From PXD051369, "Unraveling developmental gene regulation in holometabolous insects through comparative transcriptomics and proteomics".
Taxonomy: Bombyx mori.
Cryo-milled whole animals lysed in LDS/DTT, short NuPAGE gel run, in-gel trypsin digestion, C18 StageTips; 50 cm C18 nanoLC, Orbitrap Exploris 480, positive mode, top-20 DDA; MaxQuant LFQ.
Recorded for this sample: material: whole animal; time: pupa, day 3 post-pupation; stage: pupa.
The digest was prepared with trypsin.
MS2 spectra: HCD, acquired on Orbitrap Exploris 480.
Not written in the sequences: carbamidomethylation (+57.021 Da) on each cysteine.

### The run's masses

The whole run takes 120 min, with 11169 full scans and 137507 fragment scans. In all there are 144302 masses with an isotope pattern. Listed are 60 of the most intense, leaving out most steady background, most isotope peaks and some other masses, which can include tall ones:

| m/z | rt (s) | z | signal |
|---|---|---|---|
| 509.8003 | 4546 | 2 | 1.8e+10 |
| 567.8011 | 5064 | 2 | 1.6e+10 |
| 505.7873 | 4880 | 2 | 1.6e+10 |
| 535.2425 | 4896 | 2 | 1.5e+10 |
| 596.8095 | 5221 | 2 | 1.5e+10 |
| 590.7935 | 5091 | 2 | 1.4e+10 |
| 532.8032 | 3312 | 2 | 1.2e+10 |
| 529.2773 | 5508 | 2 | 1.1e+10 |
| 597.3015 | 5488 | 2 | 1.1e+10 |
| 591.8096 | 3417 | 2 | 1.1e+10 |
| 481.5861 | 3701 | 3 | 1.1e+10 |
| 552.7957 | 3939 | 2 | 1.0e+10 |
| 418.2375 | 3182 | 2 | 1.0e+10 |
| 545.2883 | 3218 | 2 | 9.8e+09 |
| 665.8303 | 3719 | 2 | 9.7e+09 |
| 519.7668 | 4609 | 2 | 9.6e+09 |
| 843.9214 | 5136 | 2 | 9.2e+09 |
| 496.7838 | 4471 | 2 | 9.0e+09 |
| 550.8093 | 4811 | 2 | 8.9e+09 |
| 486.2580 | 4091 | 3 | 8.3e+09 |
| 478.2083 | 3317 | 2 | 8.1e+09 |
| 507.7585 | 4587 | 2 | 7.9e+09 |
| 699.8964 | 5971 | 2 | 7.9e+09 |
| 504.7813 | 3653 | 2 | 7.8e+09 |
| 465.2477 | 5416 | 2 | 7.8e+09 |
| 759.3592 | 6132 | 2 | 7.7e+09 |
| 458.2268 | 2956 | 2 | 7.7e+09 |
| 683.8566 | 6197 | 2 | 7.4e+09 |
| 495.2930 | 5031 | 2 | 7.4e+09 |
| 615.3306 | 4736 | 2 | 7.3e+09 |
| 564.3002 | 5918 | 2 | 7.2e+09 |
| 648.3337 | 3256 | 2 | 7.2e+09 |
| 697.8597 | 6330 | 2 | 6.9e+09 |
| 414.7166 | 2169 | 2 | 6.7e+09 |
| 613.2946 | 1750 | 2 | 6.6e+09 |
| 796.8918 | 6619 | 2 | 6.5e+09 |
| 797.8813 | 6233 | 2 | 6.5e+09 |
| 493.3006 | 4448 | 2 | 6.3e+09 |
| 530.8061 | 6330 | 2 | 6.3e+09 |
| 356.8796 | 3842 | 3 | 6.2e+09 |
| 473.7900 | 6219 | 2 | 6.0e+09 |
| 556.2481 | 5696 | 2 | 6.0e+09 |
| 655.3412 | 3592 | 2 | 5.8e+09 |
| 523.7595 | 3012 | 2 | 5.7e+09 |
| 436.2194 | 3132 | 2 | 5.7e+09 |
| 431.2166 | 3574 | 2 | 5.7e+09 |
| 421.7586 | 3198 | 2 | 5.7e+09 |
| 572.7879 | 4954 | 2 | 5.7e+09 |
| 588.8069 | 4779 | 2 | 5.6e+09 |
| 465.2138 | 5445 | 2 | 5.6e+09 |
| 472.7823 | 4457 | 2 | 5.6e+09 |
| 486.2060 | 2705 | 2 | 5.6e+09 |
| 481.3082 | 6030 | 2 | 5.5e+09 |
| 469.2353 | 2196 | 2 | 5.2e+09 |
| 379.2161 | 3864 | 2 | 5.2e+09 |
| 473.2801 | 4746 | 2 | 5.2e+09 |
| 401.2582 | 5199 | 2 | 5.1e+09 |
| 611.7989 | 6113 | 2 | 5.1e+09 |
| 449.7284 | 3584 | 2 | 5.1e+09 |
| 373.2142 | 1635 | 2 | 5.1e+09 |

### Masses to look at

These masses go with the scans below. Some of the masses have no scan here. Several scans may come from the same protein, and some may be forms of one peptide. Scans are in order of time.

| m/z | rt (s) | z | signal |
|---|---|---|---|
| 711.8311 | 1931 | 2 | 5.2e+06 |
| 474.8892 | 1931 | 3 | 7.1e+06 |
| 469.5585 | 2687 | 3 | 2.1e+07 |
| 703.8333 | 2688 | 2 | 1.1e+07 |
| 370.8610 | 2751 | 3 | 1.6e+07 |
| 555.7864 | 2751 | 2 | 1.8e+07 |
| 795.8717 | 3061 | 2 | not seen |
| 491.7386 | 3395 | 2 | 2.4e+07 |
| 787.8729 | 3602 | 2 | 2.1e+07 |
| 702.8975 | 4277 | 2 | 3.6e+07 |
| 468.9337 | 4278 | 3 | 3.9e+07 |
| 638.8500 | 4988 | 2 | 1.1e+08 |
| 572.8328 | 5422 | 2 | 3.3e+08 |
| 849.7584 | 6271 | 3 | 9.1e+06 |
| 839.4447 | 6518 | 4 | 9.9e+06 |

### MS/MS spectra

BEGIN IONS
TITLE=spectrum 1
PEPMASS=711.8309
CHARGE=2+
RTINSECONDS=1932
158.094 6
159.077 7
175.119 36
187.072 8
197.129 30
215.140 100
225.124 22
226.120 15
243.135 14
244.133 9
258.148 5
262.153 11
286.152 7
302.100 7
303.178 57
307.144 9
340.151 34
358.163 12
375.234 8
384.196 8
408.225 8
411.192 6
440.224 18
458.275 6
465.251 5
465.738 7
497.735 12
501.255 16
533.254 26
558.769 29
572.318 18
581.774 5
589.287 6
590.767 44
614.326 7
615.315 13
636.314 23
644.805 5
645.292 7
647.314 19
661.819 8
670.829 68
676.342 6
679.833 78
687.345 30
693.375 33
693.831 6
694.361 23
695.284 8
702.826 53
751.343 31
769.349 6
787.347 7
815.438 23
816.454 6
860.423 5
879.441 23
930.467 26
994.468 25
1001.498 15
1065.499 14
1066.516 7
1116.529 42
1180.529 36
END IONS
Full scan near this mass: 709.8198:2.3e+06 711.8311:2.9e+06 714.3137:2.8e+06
Candidate peptides: {"EIDADKDNM[+15.9949]LSR": "99%"}
Protein: peptidylprolyl isomerase (A0A8R2MB84)
Identified fragments: 158.09 y1-NH3, 159.08 int(DA-CO), 175.12 y1, 187.07 int(DA), 215.14 a2, 225.12 b2-H2O, 243.14 b2, 262.15 y2, 302.10 int(DAD), 340.15 b3-H2O, 358.16 b3, 375.23 y3, 408.23 y7-CH4SO^2, 411.19 b4-H2O, 440.22 y7^2, 458.28 y4-CH4SO, 465.74 y8-CH4SO^2, 497.74 y8^2, 501.26 y9-CH4SO^2, 533.25 y9^2, 558.77 y10-CH4SO^2, 572.32 y5-CH4SO, 590.77 y10^2, 615.32 y11-CH4SO^2, 636.31 y5, 647.31 y11^2, 679.83 precursor-CH4SO^2, 687.35 y6-CH4SO, 702.83 precursor-H2O^2, 751.34 y6, 769.35 b7-H2O, 787.35 b7, 815.44 y7-CH4SO, 879.44 y7, 930.47 y8-CH4SO, 994.47 y8, 1001.50 y9-CH4SO, 1065.50 y9, 1116.53 y10-CH4SO, 1180.53 y10

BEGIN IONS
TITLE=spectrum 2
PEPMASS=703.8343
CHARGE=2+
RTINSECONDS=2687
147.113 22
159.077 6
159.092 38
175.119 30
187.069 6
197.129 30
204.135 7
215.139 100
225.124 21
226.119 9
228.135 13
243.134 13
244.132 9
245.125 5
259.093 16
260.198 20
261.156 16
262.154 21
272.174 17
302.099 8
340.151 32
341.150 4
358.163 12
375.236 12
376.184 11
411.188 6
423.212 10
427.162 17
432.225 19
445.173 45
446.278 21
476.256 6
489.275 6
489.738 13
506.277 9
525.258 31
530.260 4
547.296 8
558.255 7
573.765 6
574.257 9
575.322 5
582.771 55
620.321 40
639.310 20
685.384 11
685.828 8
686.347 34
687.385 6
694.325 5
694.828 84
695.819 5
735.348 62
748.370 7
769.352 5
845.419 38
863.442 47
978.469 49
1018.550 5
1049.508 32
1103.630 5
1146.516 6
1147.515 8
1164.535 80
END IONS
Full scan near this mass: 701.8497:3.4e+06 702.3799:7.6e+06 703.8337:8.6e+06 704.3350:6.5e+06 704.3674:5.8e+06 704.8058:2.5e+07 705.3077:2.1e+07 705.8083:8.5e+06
Relative to scan 1, this peptide measures about 15.99 Da lighter. Recurring here: that scan's b2, b3, y1, y2 and y3. Moved by the same mass, divided by the ion's charge: that scan's y5 to 620.32, y6 to 735.35, y7 to 863.44, y7^2 to 432.23, y8 to 978.47.
Candidate peptides: {"EIDADKDNMLSR": "99%"}
Protein: peptidylprolyl isomerase (A0A8R2MB84)
Identified fragments: 175.12 y1, 215.14 a2, 225.12 b2-H2O, 243.13 b2, 244.13 int(DK), 245.13 y2-NH3, 262.15 y2, 302.10 int(DAD), 340.15 b3-H2O, 358.16 b3, 375.24 y3, 411.19 b4-H2O, 432.23 y7^2, 489.74 y8^2, 506.28 y4, 525.26 y9^2, 573.77 y10-H2O^2, 574.26 y10-NH3^2, 582.77 y10^2, 620.32 y5, 639.31 y11^2, 694.83 precursor-H2O^2, 735.35 y6, 863.44 y7, 978.47 y8, 1049.51 y9, 1146.52 y10-H2O, 1147.52 y10-NH3, 1164.54 y10

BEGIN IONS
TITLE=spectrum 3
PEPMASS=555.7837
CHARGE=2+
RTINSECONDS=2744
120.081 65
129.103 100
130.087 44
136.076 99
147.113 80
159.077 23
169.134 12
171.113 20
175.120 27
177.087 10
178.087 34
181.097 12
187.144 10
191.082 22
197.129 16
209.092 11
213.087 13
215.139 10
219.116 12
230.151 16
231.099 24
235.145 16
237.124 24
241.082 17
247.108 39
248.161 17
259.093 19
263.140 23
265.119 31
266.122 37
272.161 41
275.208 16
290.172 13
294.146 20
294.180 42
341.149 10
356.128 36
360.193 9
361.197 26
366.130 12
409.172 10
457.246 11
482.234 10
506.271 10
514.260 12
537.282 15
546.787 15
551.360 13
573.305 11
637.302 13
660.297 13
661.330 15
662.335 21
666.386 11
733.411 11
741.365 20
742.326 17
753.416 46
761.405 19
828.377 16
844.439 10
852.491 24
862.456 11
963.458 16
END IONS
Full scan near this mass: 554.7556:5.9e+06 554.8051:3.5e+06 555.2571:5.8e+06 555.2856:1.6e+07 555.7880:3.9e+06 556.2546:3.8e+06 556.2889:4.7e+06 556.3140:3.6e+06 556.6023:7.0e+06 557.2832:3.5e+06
Candidate peptides: {"EEVSDYLKK": "90%"}
Protein: peptidylprolyl isomerase (A0A8R2MB84)
Identified fragments: 129.10 y1-H2O, 130.09 y1-NH3, 136.08 imm(Y), 147.11 y1, 231.10 a2, 241.08 b2-H2O, 259.09 b2, 275.21 y2, 366.13 int(SDY), 546.79 precursor-H2O^2, 551.36 y4, 666.39 y5, 753.42 y6, 852.49 y7

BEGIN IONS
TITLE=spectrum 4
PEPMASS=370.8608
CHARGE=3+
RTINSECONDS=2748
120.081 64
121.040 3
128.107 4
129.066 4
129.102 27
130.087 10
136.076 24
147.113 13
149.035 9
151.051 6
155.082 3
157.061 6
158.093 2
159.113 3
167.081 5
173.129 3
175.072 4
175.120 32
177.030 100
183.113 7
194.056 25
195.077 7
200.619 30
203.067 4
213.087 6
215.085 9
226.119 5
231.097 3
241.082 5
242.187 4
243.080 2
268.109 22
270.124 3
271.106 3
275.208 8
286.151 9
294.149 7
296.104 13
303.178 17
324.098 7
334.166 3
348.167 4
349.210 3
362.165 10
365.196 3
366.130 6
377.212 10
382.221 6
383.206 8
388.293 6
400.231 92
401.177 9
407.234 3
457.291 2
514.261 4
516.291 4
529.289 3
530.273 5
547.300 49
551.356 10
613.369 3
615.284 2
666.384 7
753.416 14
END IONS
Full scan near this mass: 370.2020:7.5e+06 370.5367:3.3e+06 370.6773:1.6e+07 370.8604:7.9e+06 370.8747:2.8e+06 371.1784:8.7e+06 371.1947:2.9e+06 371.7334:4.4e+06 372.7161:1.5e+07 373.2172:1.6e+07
The same neutral mass as scan 3, at another charge and at about the same time. The peaks in common include scan 3's y1, y2, y4, y5 and y6.
Candidate peptides: {"EEVSDYLKK": "90%"}
Protein: peptidylprolyl isomerase (A0A8R2MB84)
Identified fragments: 129.10 y1-H2O, 130.09 y1-NH3, 136.08 imm(Y), 147.11 y1, 231.10 a2, 241.08 b2-H2O, 275.21 y2, 377.21 y6^2, 388.29 y3, 551.36 y4, 666.38 y5, 753.42 y6

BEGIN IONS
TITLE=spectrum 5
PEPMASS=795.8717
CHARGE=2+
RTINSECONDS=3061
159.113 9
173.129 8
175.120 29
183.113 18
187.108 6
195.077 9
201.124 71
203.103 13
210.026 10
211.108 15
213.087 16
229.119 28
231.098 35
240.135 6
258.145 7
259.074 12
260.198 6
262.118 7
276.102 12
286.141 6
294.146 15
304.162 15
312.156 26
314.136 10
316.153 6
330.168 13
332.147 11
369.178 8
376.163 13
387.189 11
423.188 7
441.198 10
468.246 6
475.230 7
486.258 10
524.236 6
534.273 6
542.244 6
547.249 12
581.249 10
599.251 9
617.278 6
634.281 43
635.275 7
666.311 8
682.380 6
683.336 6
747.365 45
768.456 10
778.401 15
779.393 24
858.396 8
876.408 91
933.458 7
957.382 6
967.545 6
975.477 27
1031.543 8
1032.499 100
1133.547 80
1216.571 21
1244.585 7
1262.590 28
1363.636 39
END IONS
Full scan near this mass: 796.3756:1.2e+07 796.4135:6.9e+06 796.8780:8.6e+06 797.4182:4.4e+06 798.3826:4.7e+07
Candidate peptides: {"QM[+15.9949]VPADGGEVSEDIK": "90%"}
Protein: peptidylprolyl isomerase (A0A8R2MB84)
Identified fragments: 259.07 b2-NH3, 260.20 y2, 276.10 b2, 486.26 y4-H2O, 933.46 y9, 1216.57 y12

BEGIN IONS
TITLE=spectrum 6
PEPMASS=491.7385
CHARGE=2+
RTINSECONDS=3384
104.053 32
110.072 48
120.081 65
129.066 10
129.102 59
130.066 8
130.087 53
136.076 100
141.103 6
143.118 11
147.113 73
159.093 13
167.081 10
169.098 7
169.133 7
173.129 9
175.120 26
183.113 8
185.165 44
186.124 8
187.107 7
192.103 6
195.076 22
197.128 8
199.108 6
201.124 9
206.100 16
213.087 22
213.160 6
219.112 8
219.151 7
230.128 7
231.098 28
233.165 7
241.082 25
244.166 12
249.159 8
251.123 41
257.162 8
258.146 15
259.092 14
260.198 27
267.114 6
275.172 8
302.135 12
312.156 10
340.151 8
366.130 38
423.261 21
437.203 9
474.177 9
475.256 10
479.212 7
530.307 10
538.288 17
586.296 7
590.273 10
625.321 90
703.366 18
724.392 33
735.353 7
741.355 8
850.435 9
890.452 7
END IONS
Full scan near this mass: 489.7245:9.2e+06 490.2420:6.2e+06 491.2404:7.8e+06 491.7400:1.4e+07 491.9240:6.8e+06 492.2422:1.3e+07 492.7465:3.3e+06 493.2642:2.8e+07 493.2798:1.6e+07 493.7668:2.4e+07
Relative to scan 3, this peptide measures about 128.09 Da lighter. The peaks in common include scan 3's b2 and y1. Moved by the same mass: scan 3's y4 to 423.26 (y3 here), y5 to 538.29 (y4 here), y6 to 625.32 (y5 here), y7 to 724.39 (y6 here).
Candidate peptides: {"EEVSDYLK": "99%"}
Protein: peptidylprolyl isomerase (A0A8R2MB84)
Identified fragments: 129.10 y1-H2O, 130.09 y1-NH3, 136.08 imm(Y), 147.11 y1, 231.10 a2, 241.08 b2-H2O, 259.09 b2, 260.20 y2, 302.14 int(VSD), 340.15 b3-H2O, 366.13 int(SDY), 423.26 y3, 479.21 int(SDYL), 538.29 y4, 625.32 y5, 724.39 y6

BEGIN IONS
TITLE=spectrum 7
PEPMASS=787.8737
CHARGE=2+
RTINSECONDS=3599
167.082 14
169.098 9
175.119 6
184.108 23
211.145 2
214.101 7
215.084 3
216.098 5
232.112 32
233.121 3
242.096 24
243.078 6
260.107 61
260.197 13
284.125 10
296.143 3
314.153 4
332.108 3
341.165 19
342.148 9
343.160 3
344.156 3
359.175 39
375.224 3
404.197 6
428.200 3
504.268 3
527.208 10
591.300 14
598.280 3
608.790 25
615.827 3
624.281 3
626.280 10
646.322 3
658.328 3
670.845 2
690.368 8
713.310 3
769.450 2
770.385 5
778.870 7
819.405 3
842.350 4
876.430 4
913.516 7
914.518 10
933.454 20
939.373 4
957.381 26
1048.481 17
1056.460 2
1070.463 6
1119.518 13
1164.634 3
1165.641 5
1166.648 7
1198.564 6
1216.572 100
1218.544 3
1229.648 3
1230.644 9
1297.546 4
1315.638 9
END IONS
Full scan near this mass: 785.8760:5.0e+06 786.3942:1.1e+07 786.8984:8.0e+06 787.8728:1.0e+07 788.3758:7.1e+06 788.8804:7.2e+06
Relative to scan 5, the neutral mass is about 16.00 Da lighter. Shared peaks include that scan's y2, y9 and y12. Moved by the same mass: scan 5's b2 to 260.11.
Candidate peptides: {"QMVPADGGEVSEDIK": "99%"}
Protein: peptidylprolyl isomerase (A0A8R2MB84)
Identified fragments: 169.10 int(PA), 232.11 a2, 242.10 b2-H2O, 243.08 b2-NH3, 260.11 b2, 260.20 y2, 284.13 int(PAD), 332.11 int(SED), 341.17 b3-H2O, 342.15 b3-NH3, 343.16 int(GGEV), 359.18 b3, 375.22 y3, 504.27 y4, 527.21 int(PADGGE), 591.30 y5, 608.79 y12^2, 624.28 b6-H2O, 658.33 y13^2, 690.37 y6, 778.87 precursor-H2O^2, 819.41 y7, 876.43 y8, 933.45 y9, 1048.48 y10, 1119.52 y11, 1198.56 y12-H2O, 1216.57 y12, 1297.55 b13-H2O, 1315.64 y13

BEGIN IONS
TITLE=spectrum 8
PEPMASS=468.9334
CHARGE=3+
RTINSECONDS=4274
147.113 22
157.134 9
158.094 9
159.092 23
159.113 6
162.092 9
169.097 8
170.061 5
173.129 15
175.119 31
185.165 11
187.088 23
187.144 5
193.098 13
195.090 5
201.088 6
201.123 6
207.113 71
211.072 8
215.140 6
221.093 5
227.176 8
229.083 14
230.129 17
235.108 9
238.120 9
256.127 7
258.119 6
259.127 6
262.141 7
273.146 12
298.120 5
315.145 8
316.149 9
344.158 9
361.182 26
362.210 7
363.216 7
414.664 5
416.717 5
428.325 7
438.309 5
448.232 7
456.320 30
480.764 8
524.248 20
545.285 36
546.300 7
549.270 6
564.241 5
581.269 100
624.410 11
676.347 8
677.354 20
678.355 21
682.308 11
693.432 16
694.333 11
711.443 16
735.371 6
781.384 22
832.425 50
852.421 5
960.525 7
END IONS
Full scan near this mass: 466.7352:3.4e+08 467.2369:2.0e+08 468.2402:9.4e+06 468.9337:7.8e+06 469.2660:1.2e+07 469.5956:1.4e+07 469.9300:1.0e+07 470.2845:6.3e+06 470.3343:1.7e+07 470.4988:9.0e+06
Candidate peptides: {"KLTIPASLGYGER": "99%"}
Protein: peptidylprolyl isomerase (A0A8R2MB84)
Identified fragments: 158.09 y1-NH3, 175.12 y1, 344.16 y3-NH3, 361.18 y3, 428.33 a4, 438.31 b4-H2O, 456.32 b4, 524.25 y4, 564.24 y5-NH3, 581.27 y5, 624.41 b6, 676.35 y6-H2O, 693.43 b7-H2O, 711.44 b7, 781.38 y7, 852.42 y8
Likely also present: SFLVKPSVCLEK (3+, m/z 469.60): 147.11 y1, 235.11 b2, 549.27 y4, 735.37 y6, 832.43 y7, 960.53 y8

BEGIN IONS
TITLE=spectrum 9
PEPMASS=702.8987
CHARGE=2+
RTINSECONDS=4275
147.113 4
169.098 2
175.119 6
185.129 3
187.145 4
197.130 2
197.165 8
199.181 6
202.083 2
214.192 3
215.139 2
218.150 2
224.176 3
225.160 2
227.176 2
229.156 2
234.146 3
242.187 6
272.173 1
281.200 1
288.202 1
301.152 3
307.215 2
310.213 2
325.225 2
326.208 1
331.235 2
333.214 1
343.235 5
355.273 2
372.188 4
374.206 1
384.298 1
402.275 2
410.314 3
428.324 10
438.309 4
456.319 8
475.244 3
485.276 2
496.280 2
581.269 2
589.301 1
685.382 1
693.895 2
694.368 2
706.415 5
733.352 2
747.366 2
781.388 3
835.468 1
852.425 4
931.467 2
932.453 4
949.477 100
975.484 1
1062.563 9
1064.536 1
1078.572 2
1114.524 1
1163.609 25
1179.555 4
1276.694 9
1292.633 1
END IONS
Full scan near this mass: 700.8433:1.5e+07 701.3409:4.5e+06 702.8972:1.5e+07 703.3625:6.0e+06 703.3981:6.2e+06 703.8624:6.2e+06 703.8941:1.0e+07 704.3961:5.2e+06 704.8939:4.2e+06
Same neutral mass as scan 8, in a different charge state and at about the same time. Shared peaks include scan 8's b4, y1, y5, y7 and y8.
Candidate peptides: {"KLTIPASLGYGER": "99%"}
Protein: peptidylprolyl isomerase (A0A8R2MB84)
Identified fragments: 169.10 int(PA), 175.12 y1, 187.15 int(LT-CO), 197.13 int(LT-H2O), 214.19 a2, 215.14 int(LT), 224.18 b2-H2O, 225.16 b2-NH3, 242.19 b2, 325.23 b3-H2O, 326.21 b3-NH3, 343.24 b3, 428.32 a4, 438.31 b4-H2O, 456.32 b4, 475.24 y9^2, 581.27 y5, 589.30 int(PASLGY), 693.90 precursor-H2O^2, 781.39 y7, 852.43 y8, 931.47 y9-H2O, 932.45 y9-NH3, 949.48 y9, 1062.56 y10, 1163.61 y11, 1276.69 y12
Likely also present: ILDNDEPLYVSK (2+, m/z 703.36): 147.11 y1, 227.18 b2, 234.15 y2, 333.21 y3, 496.28 y4, 706.42 y6, 1064.54 y9, 1179.56 y10, 1292.63 y11

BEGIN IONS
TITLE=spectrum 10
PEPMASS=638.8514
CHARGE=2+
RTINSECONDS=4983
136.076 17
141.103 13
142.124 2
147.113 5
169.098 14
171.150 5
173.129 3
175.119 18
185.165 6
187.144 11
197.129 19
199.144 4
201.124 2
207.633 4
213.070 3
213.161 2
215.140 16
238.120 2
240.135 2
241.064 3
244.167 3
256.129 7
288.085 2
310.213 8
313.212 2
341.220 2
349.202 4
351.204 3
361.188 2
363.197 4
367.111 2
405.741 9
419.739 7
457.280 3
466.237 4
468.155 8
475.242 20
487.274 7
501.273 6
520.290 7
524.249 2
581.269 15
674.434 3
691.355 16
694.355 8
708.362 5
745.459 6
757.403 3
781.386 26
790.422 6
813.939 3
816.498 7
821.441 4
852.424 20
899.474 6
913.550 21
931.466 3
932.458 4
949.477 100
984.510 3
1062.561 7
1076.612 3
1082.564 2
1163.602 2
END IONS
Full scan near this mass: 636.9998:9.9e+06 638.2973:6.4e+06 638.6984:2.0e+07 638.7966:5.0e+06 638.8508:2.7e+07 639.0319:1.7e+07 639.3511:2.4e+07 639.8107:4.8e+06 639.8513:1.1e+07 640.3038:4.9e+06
Relative to scan 8, this peptide measures about 128.09 Da lighter. The peaks in common include that scan's y1, y3, y4, y5, y7 and y8.
Candidate peptides: {"LTIPASLGYGER": "99%"}
Protein: peptidylprolyl isomerase (A0A8R2MB84)
Identified fragments: 136.08 imm(Y), 141.10 int(PA-CO), 169.10 int(PA), 173.13 int(SL-CO), 175.12 y1, 187.14 a2, 197.13 b2-H2O, 201.12 int(SL), 215.14 b2, 238.12 int(PAS-H2O), 256.13 int(PAS), 310.21 b3-H2O, 361.19 y3, 466.24 y9-H2O^2, 475.24 y9^2, 524.25 y4, 581.27 y5, 694.36 y6, 781.39 y7, 852.42 y8, 931.47 y9-H2O, 932.46 y9-NH3, 949.48 y9, 1062.56 y10, 1163.60 y11
Likely also present: RREPWLYPAATTALIR (3+, m/z 638.70): 313.21 b2, 745.46 y7, 816.50 y8, 913.55 y9, 1076.61 y10

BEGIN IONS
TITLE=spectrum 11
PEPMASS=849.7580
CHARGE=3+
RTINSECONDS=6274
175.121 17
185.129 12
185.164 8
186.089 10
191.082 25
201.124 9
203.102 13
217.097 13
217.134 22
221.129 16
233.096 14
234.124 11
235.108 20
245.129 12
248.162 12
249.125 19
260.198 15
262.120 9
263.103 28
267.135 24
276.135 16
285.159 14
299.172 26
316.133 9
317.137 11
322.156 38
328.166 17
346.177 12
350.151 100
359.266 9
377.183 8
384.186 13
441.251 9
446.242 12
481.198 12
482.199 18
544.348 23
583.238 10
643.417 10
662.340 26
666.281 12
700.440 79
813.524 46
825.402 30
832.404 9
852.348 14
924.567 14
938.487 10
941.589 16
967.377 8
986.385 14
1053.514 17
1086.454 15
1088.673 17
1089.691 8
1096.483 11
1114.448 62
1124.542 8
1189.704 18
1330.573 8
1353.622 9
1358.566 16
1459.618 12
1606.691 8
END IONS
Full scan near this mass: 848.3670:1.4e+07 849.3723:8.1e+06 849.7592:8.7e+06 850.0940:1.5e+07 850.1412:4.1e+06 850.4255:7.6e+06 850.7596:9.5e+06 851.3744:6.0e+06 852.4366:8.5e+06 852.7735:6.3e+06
Candidate peptides: {"FDSSYDRDQPFTFQIGVGQVIK": "99%"}
Protein: peptidylprolyl isomerase (A0A8R2MB84)
Identified fragments: 235.11 a2, 260.20 y2, 263.10 b2, 285.16 int(VGQ), 328.17 int(PFT-H2O), 346.18 int(PFT), 359.27 y3, 377.18 int(TFQ), 544.35 y5, 643.42 y6, 700.44 y7, 813.52 y8, 941.59 y9, 986.39 b8, 1086.45 a9, 1114.45 b9, 1189.70 y11, 1330.57 a11, 1358.57 b11, 1459.62 b12, 1606.69 b13
Likely also present: AINFVGNYWQDNADLYGEEVTK (3+, m/z 849.40): 185.13 b2, 248.16 y2, 299.17 b3, 446.24 b4, 662.34 y6, 825.40 y7, 938.49 y8, 1053.51 y9, 1353.62 y12

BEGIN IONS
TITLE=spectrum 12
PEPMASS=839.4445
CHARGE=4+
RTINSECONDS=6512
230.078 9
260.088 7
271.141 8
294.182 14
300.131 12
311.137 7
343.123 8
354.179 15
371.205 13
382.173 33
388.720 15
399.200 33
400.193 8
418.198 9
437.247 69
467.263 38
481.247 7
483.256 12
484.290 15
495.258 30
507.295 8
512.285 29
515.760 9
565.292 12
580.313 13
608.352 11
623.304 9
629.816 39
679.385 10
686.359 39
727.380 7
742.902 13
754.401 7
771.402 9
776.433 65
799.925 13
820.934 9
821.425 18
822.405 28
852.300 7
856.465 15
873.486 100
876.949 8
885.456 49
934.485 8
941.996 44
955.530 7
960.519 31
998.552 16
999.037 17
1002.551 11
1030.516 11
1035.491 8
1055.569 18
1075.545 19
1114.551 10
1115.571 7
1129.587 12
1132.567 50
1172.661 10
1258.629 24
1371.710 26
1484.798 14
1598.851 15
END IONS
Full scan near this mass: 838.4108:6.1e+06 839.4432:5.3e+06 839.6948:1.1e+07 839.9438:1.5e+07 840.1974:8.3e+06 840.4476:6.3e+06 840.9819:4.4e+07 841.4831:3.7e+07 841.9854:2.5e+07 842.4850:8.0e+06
Candidate peptides: {"GAGNVIPPHATLHFEVELINIGDSPPATNVFK": "99%"}
Protein: peptidylprolyl isomerase (A0A8R2MB84)
Identified fragments: 260.09 int(GDS), 271.14 int(GNV), 294.18 y2, 300.13 b4, 371.21 a5, 382.17 b5-NH3, 388.72 y7^2, 399.20 b5, 437.25 y8^2, 483.26 int(PATNV), 484.29 a6, 495.26 b6-NH3, 507.30 y4, 512.29 b6, 580.31 int(PPATNV), 679.39 y6, 771.40 b15^2, 776.43 y7, 820.93 b16^2, 856.47 y8-NH3, 873.49 y8, 876.95 b17-NH3^2, 885.46 b17^2, 942.00 b18^2, 960.52 y9, 1055.57 b20^2, 1075.55 y10, 1114.55 y11-H2O, 1132.57 y11

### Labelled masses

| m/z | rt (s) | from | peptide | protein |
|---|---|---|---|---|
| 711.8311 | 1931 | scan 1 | EIDADKDNM[+15.9949]LSR | peptidylprolyl isomerase (A0A8R2MB84) |
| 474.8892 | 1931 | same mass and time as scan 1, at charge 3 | EIDADKDNM[+15.9949]LSR | peptidylprolyl isomerase (A0A8R2MB84) |
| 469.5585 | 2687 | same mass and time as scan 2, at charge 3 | EIDADKDNMLSR | peptidylprolyl isomerase (A0A8R2MB84) |
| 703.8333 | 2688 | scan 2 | EIDADKDNMLSR | peptidylprolyl isomerase (A0A8R2MB84) |
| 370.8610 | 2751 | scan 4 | EEVSDYLKK | peptidylprolyl isomerase (A0A8R2MB84) |
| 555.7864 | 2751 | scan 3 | EEVSDYLKK | peptidylprolyl isomerase (A0A8R2MB84) |
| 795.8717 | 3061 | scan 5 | QM[+15.9949]VPADGGEVSEDIK | peptidylprolyl isomerase (A0A8R2MB84) |
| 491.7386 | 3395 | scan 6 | EEVSDYLK | peptidylprolyl isomerase (A0A8R2MB84) |
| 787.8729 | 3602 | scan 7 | QMVPADGGEVSEDIK | peptidylprolyl isomerase (A0A8R2MB84) |
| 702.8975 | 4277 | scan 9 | KLTIPASLGYGER | peptidylprolyl isomerase (A0A8R2MB84) |
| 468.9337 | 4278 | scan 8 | KLTIPASLGYGER | peptidylprolyl isomerase (A0A8R2MB84) |
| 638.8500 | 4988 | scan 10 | LTIPASLGYGER | peptidylprolyl isomerase (A0A8R2MB84) |
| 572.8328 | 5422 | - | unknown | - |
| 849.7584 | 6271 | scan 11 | FDSSYDRDQPFTFQIGVGQVIK | peptidylprolyl isomerase (A0A8R2MB84) |
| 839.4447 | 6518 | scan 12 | GAGNVIPPHATLHFEVELINIGDSPPATNVFK | peptidylprolyl isomerase (A0A8R2MB84) |

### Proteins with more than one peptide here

- Scans 1, 2, 3, 4, 5, 6, 7, 8, 9, 10, 11 and 12: 8 peptides of peptidylprolyl isomerase (A0A8R2MB84). These scans cover residues 61-82, 98-154 and 177-200 of its 238 residues.